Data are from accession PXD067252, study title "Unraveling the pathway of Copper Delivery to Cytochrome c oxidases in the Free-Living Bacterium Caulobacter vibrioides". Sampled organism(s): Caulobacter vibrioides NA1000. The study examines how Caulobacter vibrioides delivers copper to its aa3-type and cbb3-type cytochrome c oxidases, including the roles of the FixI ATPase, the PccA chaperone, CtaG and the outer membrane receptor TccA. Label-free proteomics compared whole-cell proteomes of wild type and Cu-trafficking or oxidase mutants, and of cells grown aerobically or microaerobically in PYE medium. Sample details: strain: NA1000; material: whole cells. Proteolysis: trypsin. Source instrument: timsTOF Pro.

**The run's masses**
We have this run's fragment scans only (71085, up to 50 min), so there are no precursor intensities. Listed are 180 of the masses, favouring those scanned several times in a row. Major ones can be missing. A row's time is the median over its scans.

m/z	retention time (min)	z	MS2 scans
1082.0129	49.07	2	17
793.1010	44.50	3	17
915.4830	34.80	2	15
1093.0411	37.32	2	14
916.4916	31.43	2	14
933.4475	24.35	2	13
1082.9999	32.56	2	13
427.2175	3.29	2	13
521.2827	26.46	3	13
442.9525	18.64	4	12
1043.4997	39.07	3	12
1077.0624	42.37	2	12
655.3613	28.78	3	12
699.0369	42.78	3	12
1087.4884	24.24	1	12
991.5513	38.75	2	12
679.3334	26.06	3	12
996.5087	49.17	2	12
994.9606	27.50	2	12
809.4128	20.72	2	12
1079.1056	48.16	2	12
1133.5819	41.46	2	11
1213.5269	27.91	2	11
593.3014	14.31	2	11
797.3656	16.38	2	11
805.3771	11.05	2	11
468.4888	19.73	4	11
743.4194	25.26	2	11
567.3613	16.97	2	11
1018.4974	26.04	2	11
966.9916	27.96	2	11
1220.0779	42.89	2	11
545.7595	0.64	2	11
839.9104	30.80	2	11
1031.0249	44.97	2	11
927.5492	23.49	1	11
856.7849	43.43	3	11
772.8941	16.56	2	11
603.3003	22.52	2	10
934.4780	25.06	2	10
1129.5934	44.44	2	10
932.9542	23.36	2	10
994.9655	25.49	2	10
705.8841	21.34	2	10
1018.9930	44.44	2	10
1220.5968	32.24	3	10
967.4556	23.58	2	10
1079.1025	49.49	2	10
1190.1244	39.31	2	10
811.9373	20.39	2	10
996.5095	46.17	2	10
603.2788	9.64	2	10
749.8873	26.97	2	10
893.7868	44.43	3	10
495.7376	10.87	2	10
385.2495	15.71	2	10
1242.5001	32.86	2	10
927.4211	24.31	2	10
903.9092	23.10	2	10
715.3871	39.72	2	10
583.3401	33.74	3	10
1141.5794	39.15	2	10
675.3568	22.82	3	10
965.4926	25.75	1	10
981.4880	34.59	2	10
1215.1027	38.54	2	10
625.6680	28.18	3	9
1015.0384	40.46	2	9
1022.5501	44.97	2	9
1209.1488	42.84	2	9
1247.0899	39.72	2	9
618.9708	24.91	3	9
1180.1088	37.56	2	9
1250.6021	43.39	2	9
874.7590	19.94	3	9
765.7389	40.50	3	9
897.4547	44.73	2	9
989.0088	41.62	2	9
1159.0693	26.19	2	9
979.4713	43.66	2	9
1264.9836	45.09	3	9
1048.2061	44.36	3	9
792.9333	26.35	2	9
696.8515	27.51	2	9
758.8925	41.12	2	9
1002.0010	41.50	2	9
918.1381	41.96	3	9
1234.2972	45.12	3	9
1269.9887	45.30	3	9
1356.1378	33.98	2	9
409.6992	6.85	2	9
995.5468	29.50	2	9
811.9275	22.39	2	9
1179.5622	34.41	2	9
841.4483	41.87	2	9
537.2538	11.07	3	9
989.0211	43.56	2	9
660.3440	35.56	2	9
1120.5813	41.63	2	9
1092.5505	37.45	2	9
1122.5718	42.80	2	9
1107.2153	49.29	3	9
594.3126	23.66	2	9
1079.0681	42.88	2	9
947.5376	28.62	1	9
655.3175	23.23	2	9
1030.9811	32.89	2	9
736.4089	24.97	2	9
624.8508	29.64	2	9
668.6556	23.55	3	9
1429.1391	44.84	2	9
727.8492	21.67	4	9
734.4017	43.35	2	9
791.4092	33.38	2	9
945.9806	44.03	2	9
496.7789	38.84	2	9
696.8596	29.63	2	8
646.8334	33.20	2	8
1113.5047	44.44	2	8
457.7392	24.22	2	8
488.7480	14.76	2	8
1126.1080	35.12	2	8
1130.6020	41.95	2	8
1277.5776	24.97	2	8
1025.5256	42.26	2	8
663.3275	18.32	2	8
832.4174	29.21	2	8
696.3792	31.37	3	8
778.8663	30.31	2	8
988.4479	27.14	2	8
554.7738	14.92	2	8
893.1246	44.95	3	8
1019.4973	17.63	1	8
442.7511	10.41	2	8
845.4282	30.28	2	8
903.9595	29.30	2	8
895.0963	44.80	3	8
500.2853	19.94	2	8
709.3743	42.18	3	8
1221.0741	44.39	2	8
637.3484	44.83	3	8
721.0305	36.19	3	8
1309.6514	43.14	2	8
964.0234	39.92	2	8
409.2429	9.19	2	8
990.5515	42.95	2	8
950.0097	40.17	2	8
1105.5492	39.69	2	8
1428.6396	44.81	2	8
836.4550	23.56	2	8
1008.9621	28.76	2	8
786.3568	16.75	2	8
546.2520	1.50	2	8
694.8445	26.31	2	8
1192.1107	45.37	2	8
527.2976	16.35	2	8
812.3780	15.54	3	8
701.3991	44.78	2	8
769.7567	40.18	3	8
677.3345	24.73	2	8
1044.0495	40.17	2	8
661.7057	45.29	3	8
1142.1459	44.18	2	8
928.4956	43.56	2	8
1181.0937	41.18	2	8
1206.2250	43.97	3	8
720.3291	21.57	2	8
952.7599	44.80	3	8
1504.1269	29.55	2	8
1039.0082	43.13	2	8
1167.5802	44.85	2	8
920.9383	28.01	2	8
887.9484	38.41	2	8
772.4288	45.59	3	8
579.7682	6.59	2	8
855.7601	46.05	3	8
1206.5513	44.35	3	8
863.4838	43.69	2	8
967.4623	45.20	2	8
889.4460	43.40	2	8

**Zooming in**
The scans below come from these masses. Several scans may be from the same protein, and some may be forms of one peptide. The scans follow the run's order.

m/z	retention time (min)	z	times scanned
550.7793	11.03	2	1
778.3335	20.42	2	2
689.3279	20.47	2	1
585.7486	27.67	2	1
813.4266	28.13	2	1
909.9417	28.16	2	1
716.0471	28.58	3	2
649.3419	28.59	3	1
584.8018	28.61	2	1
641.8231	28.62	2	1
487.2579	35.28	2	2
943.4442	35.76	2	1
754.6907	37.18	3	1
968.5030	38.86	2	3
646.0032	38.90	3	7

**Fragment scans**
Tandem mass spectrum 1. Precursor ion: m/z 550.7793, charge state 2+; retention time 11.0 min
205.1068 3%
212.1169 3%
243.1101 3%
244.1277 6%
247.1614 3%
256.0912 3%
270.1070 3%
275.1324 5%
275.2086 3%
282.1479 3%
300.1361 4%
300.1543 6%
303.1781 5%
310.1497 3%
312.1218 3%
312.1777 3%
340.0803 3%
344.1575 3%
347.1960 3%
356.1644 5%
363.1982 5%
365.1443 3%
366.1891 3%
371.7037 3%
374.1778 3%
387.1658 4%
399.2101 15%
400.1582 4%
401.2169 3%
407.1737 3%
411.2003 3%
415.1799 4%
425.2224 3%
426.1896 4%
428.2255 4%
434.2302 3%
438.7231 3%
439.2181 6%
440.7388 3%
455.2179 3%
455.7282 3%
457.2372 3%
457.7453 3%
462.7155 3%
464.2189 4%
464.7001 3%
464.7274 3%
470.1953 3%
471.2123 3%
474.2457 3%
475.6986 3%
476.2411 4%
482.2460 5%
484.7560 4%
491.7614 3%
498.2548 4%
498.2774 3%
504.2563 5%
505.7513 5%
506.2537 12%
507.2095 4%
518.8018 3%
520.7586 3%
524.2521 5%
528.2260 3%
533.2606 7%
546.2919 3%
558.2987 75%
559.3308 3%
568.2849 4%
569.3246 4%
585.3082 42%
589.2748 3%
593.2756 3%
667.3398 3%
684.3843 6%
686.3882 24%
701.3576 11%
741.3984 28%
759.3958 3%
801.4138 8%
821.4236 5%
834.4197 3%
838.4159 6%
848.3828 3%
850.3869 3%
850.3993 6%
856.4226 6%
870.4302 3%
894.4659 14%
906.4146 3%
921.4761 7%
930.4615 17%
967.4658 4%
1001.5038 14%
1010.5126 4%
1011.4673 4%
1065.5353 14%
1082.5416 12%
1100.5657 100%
Annotated peaks: none
Best match: no peptide assigned

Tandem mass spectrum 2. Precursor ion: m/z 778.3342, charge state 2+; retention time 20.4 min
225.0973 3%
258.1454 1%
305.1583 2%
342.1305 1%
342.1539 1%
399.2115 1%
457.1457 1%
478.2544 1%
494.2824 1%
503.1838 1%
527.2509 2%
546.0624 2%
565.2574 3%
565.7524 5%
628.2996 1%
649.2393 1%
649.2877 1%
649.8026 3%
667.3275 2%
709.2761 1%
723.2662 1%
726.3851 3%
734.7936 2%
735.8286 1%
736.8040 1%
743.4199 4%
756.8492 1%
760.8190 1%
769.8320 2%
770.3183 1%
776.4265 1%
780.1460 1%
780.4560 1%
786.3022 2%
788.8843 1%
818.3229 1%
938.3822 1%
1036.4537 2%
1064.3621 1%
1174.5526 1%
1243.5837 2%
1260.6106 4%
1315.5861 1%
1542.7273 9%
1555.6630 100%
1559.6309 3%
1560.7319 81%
Annotated peaks: y3 +YRR 494.2824, y8²⁺ 527.2509, b2 +SH 225.0973, b4 +YD 503.1838, b7 +MSP 818.3229, y8-NH3 1036.4537, parent-NH3²⁺ 769.8320, parent 1555.6630
Best match: SHYDMSPEDYRR 0.90
Source protein: ROS/MUCR transcriptional regulator (CCNA_01418, A0A0H3C7B0)

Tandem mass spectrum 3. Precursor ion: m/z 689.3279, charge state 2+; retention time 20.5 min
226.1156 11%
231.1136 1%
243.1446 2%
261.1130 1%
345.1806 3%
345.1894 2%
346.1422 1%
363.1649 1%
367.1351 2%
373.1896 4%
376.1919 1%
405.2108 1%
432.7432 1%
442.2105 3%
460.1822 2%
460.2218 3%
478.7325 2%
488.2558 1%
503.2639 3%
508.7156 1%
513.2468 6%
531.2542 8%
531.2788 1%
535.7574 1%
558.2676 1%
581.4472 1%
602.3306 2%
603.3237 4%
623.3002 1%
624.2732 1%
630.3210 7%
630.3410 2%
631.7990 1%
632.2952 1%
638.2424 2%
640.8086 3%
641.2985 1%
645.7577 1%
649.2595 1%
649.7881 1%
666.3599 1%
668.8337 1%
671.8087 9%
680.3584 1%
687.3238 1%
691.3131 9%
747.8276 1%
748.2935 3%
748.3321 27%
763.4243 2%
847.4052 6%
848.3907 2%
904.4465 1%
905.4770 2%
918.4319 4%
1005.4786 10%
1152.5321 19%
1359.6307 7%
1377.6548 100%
Annotated peaks: none
Best match: unknown

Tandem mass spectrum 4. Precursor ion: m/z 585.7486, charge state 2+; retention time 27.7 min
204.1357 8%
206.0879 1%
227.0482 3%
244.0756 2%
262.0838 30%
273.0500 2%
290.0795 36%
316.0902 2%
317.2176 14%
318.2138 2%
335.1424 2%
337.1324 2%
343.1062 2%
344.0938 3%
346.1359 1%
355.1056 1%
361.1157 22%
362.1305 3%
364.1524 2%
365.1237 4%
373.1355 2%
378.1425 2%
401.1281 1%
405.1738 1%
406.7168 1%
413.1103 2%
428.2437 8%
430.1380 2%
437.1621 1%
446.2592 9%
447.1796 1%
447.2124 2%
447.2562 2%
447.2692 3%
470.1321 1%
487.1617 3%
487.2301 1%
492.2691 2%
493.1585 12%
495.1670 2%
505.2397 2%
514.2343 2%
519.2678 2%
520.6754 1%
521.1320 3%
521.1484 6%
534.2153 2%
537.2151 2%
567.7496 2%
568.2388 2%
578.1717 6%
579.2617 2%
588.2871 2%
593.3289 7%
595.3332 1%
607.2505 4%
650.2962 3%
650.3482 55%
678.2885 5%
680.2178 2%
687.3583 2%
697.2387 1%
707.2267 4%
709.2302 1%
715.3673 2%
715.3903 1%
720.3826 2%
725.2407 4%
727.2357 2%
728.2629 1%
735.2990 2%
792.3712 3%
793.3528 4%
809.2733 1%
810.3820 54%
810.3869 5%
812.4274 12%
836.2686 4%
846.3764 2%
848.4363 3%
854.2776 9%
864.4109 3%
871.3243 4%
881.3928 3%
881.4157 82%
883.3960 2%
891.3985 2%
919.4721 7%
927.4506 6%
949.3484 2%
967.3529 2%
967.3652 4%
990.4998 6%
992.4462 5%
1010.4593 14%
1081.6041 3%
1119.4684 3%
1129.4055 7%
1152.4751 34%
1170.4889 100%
Annotated peaks: y2 +GK 204.1357, y3 +L 317.2176, y4 +E 446.2592, y5 +F 593.3289, y6 +G 650.3482, y7 +C(cam) 810.3820, y8 +A 881.4157, y9 +E 1010.4593, b2 +C(cam)E 290.0795, b3 +A 361.1157, b4 +C(cam) 521.1484, b5 +G 578.1717, b6 +F 725.2407, b7 +E 854.2776, b8 +L 967.3652, y4-H2O 428.2437, y7-H2O 792.3712, y7-NH3 793.3528, y9-H2O 992.4462, b3-H2O 343.1062, b6-H2O 707.2267, b7-H2O 836.2686, b8-H2O 949.3484, a2 262.0838, a6 697.2387, parent 1170.4889
Best match: C(cam)EAC(cam)GFELGK 0.99
Source protein: Zinc-finger protein (CCNA_03512, A0A0H3CDH3)

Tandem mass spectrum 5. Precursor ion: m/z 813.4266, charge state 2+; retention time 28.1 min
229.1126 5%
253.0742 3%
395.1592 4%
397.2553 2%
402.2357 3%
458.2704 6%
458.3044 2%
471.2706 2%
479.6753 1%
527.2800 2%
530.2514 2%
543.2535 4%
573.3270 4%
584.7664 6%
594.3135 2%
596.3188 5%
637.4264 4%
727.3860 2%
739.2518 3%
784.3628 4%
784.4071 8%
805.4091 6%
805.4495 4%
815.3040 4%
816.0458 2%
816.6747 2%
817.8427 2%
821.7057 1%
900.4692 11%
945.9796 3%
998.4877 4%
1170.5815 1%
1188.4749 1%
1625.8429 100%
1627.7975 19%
Annotated peaks: y4 458.3044, y5 +D 573.3270, y8 +PET 900.4692, b10²⁺ 584.7664, y9-NH3 998.4877, b5-NH3 594.3135, b7-H2O 805.4091, parent 1625.8429
Best match: AFHVRDPETDALVR 0.60
Source protein: PSK-family transcription factor (CCNA_00676, A0A0H3C609), if the peptide is right

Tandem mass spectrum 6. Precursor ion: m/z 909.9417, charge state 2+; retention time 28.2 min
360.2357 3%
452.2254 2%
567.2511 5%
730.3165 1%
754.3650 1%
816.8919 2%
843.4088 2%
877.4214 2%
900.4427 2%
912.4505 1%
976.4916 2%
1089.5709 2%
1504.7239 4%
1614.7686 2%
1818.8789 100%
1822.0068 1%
Annotated peaks: y3 +GKR 360.2357, y7 877.4214, y8 +V 976.4916, y9 +I 1089.5709, y12 +HDY 1504.7239, y13²⁺ +Q 816.8919, b4 452.2254, b5 +D 567.2511, b6 +Y 730.3165, b7 +I 843.4088, y13-H2O 1614.7686, parent 1818.8789
Best match: SVQHDYIVC(cam)LEDGKR 0.99
Source protein: ROS/MUCR transcriptional regulator (CCNA_01418, A0A0H3C7B0)

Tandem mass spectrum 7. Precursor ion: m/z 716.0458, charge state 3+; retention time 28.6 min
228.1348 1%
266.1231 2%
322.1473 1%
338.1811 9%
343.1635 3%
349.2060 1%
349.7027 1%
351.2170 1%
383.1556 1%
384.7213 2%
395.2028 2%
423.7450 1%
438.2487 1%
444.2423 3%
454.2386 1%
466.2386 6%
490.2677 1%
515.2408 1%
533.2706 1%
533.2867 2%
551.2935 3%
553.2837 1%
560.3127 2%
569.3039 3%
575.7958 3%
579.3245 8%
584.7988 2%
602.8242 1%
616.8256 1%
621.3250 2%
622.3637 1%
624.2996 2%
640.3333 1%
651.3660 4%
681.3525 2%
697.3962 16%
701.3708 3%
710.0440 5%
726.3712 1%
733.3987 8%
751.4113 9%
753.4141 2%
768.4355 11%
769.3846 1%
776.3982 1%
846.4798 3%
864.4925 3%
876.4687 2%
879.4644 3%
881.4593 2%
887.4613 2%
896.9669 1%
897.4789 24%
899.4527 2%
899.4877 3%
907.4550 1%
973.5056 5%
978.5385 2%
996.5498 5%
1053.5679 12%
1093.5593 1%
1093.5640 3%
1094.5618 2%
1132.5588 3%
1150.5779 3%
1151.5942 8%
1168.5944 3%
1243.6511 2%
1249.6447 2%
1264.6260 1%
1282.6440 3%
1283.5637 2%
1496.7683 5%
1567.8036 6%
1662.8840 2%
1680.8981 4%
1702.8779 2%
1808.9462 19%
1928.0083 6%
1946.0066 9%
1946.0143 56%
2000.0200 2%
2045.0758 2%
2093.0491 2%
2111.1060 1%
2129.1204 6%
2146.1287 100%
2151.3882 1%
Annotated peaks: y4 444.2423, y6 +PR 697.3962, y6²⁺ 349.2060, y7 +A 768.4355, y7²⁺ 384.7213, y8 +E 897.4789, y9 +V 996.5498, y10 +G 1053.5679, y11 +D 1168.5944, y11²⁺ 584.7988, y12 +N 1282.6440, y14 +TL 1496.7683, y15 +A 1567.8036, y16 +L 1680.8981, y17²⁺ +A 876.4687, y18 +G 1808.9462, y19 +H 1946.0066, y19²⁺ 973.5056, y20 +V 2045.0758, b3 +TVH 338.1811, b4 +G 395.2028, b5 +A 466.2386, b6 +L 579.3245, b8 +AT 751.4113, b9 +L 864.4925, b10 +N 978.5385, b11 +D 1093.5640, b12 +G 1150.5779, b12²⁺ 575.7958, b13 +V 1249.6447, b17 1702.8779, b20 +PAE 2000.0200, y8-H2O 879.4644, y9-NH3²⁺ 490.2677, y12-H2O 1264.6260, y16-H2O 1662.8840, y19-H2O 1928.0083, b8-H2O 733.3987, b9-H2O 846.4798, b9-H2O²⁺ 423.7450, a5 438.2487, parent-H2O³⁺ 710.0440, parent 2146.1287, internal LN 228.1348, internal HGA 266.1231, internal LND 343.1635, internal EAPR 454.2386, internal PRPAE 551.2935, b11 13C 1094.5618
Best match: TVHGALATLNDGVEAPRPAEK 0.99
Source protein: ROS/MUCR transcriptional regulator (CCNA_01418, A0A0H3C7B0)

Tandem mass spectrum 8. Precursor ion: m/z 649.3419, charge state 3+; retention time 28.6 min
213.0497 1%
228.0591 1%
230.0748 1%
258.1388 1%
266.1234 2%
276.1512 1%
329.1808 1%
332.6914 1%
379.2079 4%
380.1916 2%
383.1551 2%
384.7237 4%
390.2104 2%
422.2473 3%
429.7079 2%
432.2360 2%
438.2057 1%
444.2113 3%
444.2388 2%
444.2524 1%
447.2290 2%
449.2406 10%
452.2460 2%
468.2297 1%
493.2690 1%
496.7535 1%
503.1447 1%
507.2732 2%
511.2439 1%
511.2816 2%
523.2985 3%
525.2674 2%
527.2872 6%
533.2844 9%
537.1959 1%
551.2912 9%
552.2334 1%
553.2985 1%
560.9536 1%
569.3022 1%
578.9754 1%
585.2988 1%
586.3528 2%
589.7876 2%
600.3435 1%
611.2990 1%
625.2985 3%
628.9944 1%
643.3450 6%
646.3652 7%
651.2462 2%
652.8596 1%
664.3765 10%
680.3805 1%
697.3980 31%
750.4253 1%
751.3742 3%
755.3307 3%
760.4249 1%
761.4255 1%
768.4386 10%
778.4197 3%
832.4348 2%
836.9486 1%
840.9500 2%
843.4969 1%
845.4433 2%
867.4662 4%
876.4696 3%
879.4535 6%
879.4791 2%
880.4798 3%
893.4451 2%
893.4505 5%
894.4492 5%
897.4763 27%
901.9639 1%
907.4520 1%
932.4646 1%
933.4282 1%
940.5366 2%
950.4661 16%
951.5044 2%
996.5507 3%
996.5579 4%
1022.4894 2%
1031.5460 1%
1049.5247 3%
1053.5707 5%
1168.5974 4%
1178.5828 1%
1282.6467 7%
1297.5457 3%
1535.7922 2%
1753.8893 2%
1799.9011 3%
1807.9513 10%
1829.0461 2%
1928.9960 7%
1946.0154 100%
Relative to scan 7, this peptide measures about 200.11 Da lighter. Shared peaks include that scan's y7, y7²⁺, y8, y9, y10, y11, y12 and y17²⁺. Shifted by that mass: that scan's b5 to 266.1234 (b3 here), b6 to 379.2079 (b4 here), b8 to 551.2912 (b6 here), b9 to 664.3765 (b7 here), b10 to 778.4197 (b8 here).
Annotated peaks: y2 +EK 276.1512, y4 +PA 444.2388, y5 +R 600.3435, y6 +P 697.3980, y7 +A 768.4386, y7²⁺ 384.7237, y8 +E 897.4763, y8²⁺ 449.2406, y9 +V 996.5507, y10 +G 1053.5707, y10²⁺ 527.2872, y11 +D 1168.5974, y12 +N 1282.6467, y16²⁺ 840.9500, y17²⁺ +A 876.4696, b3 +HGA 266.1234, b4 +L 379.2079, b6 +AT 551.2912, b7 +L 664.3765, b7²⁺ 332.6914, b8 +N 778.4197, b9 +D 893.4451, b9²⁺ 447.2290, b10 +G 950.4661, b11 +V 1049.5247, b11²⁺ 525.2674, b12 +E 1178.5828, b12²⁺ 589.7876, b18 1799.9011, y3-H2O 329.1808, y6-NH3 680.3805, y7-H2O 750.4253, y8-H2O 879.4791, y16-NH3²⁺ 832.4348, y17-H2O²⁺ 867.4662, b5-H2O 432.2360, b6-H2O 533.2844, b7-H2O 646.3652, b8-H2O 760.4249, b10-H2O 932.4646, b10-NH3 933.4282, b11-H2O 1031.5460, a6 523.2985, parent-H2O³⁺ 643.3450, parent 1946.0154, internal ND 230.0748, internal APRP 422.2473, internal TLND 444.2113
Best match: HGALATLNDGVEAPRPAEK 0.99
Source protein: ROS/MUCR transcriptional regulator (CCNA_01418, A0A0H3C7B0)

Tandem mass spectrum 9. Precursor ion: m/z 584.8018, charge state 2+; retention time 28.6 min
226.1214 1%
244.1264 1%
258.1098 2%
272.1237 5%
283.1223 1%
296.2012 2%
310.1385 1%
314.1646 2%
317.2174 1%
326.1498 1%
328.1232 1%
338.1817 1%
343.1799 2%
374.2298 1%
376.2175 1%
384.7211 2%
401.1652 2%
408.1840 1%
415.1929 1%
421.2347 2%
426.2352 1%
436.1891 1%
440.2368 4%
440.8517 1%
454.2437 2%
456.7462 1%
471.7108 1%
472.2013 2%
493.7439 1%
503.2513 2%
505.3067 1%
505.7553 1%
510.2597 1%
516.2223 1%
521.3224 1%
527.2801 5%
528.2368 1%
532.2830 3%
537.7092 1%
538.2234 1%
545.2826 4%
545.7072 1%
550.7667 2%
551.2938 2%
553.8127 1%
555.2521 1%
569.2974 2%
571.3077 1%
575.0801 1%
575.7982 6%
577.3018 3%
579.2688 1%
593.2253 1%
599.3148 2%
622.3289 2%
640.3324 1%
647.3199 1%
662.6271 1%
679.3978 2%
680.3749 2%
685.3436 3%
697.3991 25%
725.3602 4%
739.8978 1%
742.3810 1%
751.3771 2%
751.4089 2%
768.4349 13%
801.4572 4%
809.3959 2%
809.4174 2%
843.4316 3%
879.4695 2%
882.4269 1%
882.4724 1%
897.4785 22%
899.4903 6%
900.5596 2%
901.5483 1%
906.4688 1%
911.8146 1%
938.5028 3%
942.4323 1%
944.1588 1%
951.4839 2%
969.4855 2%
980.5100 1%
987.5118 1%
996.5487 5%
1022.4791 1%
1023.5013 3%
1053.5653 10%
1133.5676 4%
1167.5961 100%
Relative to scan 8, the neutral mass is about 777.41 Da lighter. The peaks in common include scan 8's y6, y7, y7²⁺, y8, y9, y10 and y10²⁺. Shifted by that mass: that scan's b12 to 401.1652 (b4 here), b18 to 1022.4791 (b10 here).
Annotated peaks: y6 697.3991, y7 +A 768.4349, y7²⁺ 384.7211, y8 +E 897.4785, y9 +V 996.5487, y10 +G 1053.5653, y10²⁺ 527.2801, b3 +DGV 272.1237, b4 +E 401.1652, b5 +A 472.2013, b7 +PR 725.3602, b10 +PAE 1022.4791, y4-H2O 426.2352, y6-NH3 680.3749, y7-NH3 751.4089, y8-H2O 879.4695, y8-H2O²⁺ 440.2368, a3 244.1264, parent-H2O²⁺ 575.7982, internal EAPR 454.2437, internal PRPAE 551.2938
Best match: DGVEAPRPAEK 0.99
Source protein: ROS/MUCR transcriptional regulator (CCNA_01418, A0A0H3C7B0)

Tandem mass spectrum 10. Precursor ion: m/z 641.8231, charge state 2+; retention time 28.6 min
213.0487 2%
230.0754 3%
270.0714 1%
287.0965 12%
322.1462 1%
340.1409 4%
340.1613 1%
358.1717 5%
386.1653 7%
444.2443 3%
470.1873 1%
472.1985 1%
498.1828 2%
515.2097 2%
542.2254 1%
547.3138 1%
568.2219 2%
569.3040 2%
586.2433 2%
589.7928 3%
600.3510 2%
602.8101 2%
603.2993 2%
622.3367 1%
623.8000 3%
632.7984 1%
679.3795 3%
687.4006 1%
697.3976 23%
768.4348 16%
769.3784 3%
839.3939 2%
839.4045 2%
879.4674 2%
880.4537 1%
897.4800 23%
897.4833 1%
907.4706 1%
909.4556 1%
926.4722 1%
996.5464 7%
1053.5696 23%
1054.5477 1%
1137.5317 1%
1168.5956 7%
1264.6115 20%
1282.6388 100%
Against scan 9, the neutral mass is about 114.04 Da heavier. Shared peaks include scan 9's y6, y7, y8, y9 and y10. Moved by the same mass: scan 9's b3 to 386.1653 (b4 here), b4 to 515.2097 (b5 here), b5 to 586.2433 (b6 here), b7 to 839.4045 (b8 here).
Annotated peaks: y4 444.2443, y5 +R 600.3510, y6 +P 697.3976, y7 +A 768.4348, y8 +E 897.4800, y9 +V 996.5464, y10 +G 1053.5696, y11 +D 1168.5956, b2 +ND 230.0754, b3 +G 287.0965, b4 +V 386.1653, b5 +E 515.2097, b6 +A 586.2433, b8 +PR 839.4045, y6-H2O 679.3795, y8-H2O 879.4674, y8-NH3 880.4537, b2-NH3 213.0487, b3-NH3 270.0714, b5-NH3 498.1828, a4 358.1717, parent 1282.6388
Best match: NDGVEAPRPAEK 0.99
Source protein: ROS/MUCR transcriptional regulator (CCNA_01418, A0A0H3C7B0)

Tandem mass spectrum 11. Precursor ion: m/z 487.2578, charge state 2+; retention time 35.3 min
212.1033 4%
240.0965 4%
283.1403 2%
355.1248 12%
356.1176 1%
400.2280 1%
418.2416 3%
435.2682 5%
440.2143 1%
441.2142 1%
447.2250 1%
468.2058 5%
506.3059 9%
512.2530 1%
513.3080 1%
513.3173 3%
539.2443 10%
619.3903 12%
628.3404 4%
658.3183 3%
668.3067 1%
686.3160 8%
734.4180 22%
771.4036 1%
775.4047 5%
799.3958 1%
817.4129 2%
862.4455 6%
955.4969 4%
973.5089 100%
Annotated peaks: none
Best match: unknown

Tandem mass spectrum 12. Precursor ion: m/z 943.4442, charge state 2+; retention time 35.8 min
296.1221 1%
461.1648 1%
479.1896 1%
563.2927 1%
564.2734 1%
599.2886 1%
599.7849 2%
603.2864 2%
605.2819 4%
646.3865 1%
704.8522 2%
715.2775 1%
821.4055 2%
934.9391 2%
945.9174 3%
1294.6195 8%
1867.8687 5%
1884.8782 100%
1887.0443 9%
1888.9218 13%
Annotated peaks: y5 603.2864, y11²⁺ 599.2886, y12 +P 1294.6195, y15²⁺ +SFL 821.4055, b4-H2O 461.1648, parent-NH3²⁺ 934.9391
Best match: EDSFLPHGLASEPMAER 0.90
Source protein: DNA polymerase III, chi subunit (CCNA_01764, A0A0H3C8Z4)

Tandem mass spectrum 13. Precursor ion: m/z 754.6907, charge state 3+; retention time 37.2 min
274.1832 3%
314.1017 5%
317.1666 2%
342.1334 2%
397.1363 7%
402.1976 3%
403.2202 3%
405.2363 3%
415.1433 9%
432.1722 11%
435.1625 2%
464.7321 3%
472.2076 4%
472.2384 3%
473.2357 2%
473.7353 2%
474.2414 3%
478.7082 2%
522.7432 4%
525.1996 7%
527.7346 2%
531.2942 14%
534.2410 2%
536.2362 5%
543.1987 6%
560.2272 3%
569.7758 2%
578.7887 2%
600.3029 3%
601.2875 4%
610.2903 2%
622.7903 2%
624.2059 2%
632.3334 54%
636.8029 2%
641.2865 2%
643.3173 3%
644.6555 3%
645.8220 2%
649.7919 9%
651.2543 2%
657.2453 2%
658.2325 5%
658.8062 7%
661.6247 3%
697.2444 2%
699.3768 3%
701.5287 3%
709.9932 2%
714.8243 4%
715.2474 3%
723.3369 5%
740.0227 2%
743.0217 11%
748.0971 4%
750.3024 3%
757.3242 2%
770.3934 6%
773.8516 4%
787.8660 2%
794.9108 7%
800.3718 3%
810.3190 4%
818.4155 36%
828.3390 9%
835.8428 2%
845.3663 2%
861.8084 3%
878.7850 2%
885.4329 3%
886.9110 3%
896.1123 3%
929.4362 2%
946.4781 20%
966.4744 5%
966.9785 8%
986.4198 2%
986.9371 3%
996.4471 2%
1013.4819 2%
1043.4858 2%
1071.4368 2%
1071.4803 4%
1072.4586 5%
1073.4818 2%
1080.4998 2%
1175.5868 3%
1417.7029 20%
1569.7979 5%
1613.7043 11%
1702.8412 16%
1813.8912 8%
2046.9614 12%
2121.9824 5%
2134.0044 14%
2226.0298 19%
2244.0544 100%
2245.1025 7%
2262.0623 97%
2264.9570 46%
Annotated peaks: none
Best match: no peptide assigned

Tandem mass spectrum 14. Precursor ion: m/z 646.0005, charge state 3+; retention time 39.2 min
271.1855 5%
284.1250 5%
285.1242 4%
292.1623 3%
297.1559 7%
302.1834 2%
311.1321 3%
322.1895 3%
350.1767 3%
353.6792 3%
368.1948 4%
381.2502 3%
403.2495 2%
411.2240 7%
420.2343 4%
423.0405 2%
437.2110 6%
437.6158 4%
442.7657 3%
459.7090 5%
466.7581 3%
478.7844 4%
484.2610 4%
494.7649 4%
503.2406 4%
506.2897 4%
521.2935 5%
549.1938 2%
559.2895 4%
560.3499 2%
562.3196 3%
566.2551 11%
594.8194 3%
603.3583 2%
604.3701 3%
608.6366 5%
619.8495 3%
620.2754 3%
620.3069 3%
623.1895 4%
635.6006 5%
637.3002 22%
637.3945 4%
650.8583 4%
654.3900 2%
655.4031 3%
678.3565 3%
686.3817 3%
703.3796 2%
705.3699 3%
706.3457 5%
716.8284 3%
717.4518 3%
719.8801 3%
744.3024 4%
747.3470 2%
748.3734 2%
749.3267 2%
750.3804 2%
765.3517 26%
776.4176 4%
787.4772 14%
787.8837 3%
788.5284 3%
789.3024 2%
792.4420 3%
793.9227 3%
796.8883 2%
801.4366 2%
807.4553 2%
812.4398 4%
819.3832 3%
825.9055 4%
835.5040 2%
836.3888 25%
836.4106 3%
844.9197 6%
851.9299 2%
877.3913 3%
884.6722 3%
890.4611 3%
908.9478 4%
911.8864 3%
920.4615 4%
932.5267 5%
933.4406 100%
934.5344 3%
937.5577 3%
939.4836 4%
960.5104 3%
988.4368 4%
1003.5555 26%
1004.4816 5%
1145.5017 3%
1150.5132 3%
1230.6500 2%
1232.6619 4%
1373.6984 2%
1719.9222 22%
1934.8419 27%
Annotated peaks: y3 +FDR 437.2110, y4 +E 566.2551, y5 +A 637.3002, y6 +Q 765.3517, y7 +A 836.3888, y8 +P 933.4406, y9 +A 1004.4816, y10²⁺ +L 559.2895, y11 +L 1230.6500, y13²⁺ +HA 719.8801, y14²⁺ +I 776.4176, y16 +PA 1719.9222, b7 706.3457, b7²⁺ 353.6792, b9 +LL 932.5267, b9²⁺ 466.7581, b10 +A 1003.5555, y5-NH3 620.2754, y6-H2O 747.3470, b8-H2O 801.4366, a7 678.3565, internal DPA 284.1250, internal PAQ 297.1559, internal AIH 322.1895, internal APAQ 368.1948, internal PAIHAL 603.3583
Best match: TDPAIHALLAPAQAEFDR 0.99
Source protein: AcrR-family transcriptional regulator (CCNA_03453, A0A0H3CD48)

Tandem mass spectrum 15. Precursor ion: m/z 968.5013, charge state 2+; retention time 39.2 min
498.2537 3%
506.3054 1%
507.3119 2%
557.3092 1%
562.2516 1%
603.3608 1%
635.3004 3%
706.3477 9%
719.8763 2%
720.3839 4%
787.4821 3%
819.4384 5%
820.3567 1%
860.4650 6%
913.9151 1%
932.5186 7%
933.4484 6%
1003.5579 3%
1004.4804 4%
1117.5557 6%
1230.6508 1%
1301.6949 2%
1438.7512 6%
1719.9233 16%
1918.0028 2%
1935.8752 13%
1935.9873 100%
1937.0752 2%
Same neutral mass as scan 14, at another charge and at about the same time. Recurring here: scan 14's b7, b9, b10, y8, y9, y11, y13²⁺ and y16.
Annotated peaks: y8 933.4484, y9 +A 1004.4804, y10 +L 1117.5557, y11 +L 1230.6508, y12 +A 1301.6949, y13 +H 1438.7512, y13²⁺ 719.8763, y16 +PAI 1719.9233, y16²⁺ 860.4650, b5 498.2537, b7 +HA 706.3477, b8 +L 819.4384, b9 +L 932.5186, b10 +A 1003.5579, parent 1935.9873, internal PAIHAL 603.3608, y13²⁺ 13C 720.3839
Best match: TDPAIHALLAPAQAEFDR 0.90
Source protein: AcrR-family transcriptional regulator (CCNA_03453, A0A0H3CD48)

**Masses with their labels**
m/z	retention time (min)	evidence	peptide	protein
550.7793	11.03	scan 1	not assigned	-
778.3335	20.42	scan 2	SHYDMSPEDYRR	ROS/MUCR transcriptional regulator (A0A0H3C7B0)
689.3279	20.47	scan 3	not assigned	-
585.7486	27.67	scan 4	C(cam)EAC(cam)GFELGK	Zinc-finger protein (A0A0H3CDH3)
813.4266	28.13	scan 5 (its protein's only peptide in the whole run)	AFHVRDPETDALVR (uncertain)	PSK-family transcription factor (A0A0H3C609), if the peptide is right (rests on one peptide)
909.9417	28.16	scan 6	SVQHDYIVC(cam)LEDGKR	ROS/MUCR transcriptional regulator (A0A0H3C7B0)
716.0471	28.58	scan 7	TVHGALATLNDGVEAPRPAEK	ROS/MUCR transcriptional regulator (A0A0H3C7B0)
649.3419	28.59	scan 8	HGALATLNDGVEAPRPAEK	ROS/MUCR transcriptional regulator (A0A0H3C7B0)
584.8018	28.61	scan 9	DGVEAPRPAEK	ROS/MUCR transcriptional regulator (A0A0H3C7B0)
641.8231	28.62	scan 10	NDGVEAPRPAEK	ROS/MUCR transcriptional regulator (A0A0H3C7B0)
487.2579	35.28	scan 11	not assigned	-
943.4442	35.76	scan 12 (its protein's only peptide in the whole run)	EDSFLPHGLASEPMAER	DNA polymerase III, chi subunit (A0A0H3C8Z4) (rests on one peptide)
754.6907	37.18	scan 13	not assigned	-
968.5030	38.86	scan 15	TDPAIHALLAPAQAEFDR	AcrR-family transcriptional regulator (A0A0H3CD48)
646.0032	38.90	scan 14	TDPAIHALLAPAQAEFDR	AcrR-family transcriptional regulator (A0A0H3CD48)

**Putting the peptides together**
- Scans 2, 6, 7, 8, 9 and 10: 6 peptides of ROS/MUCR transcriptional regulator (CCNA_01418, A0A0H3C7B0). These scans cover residues 47-67, 77-91 and 101-112 of its 148 residues.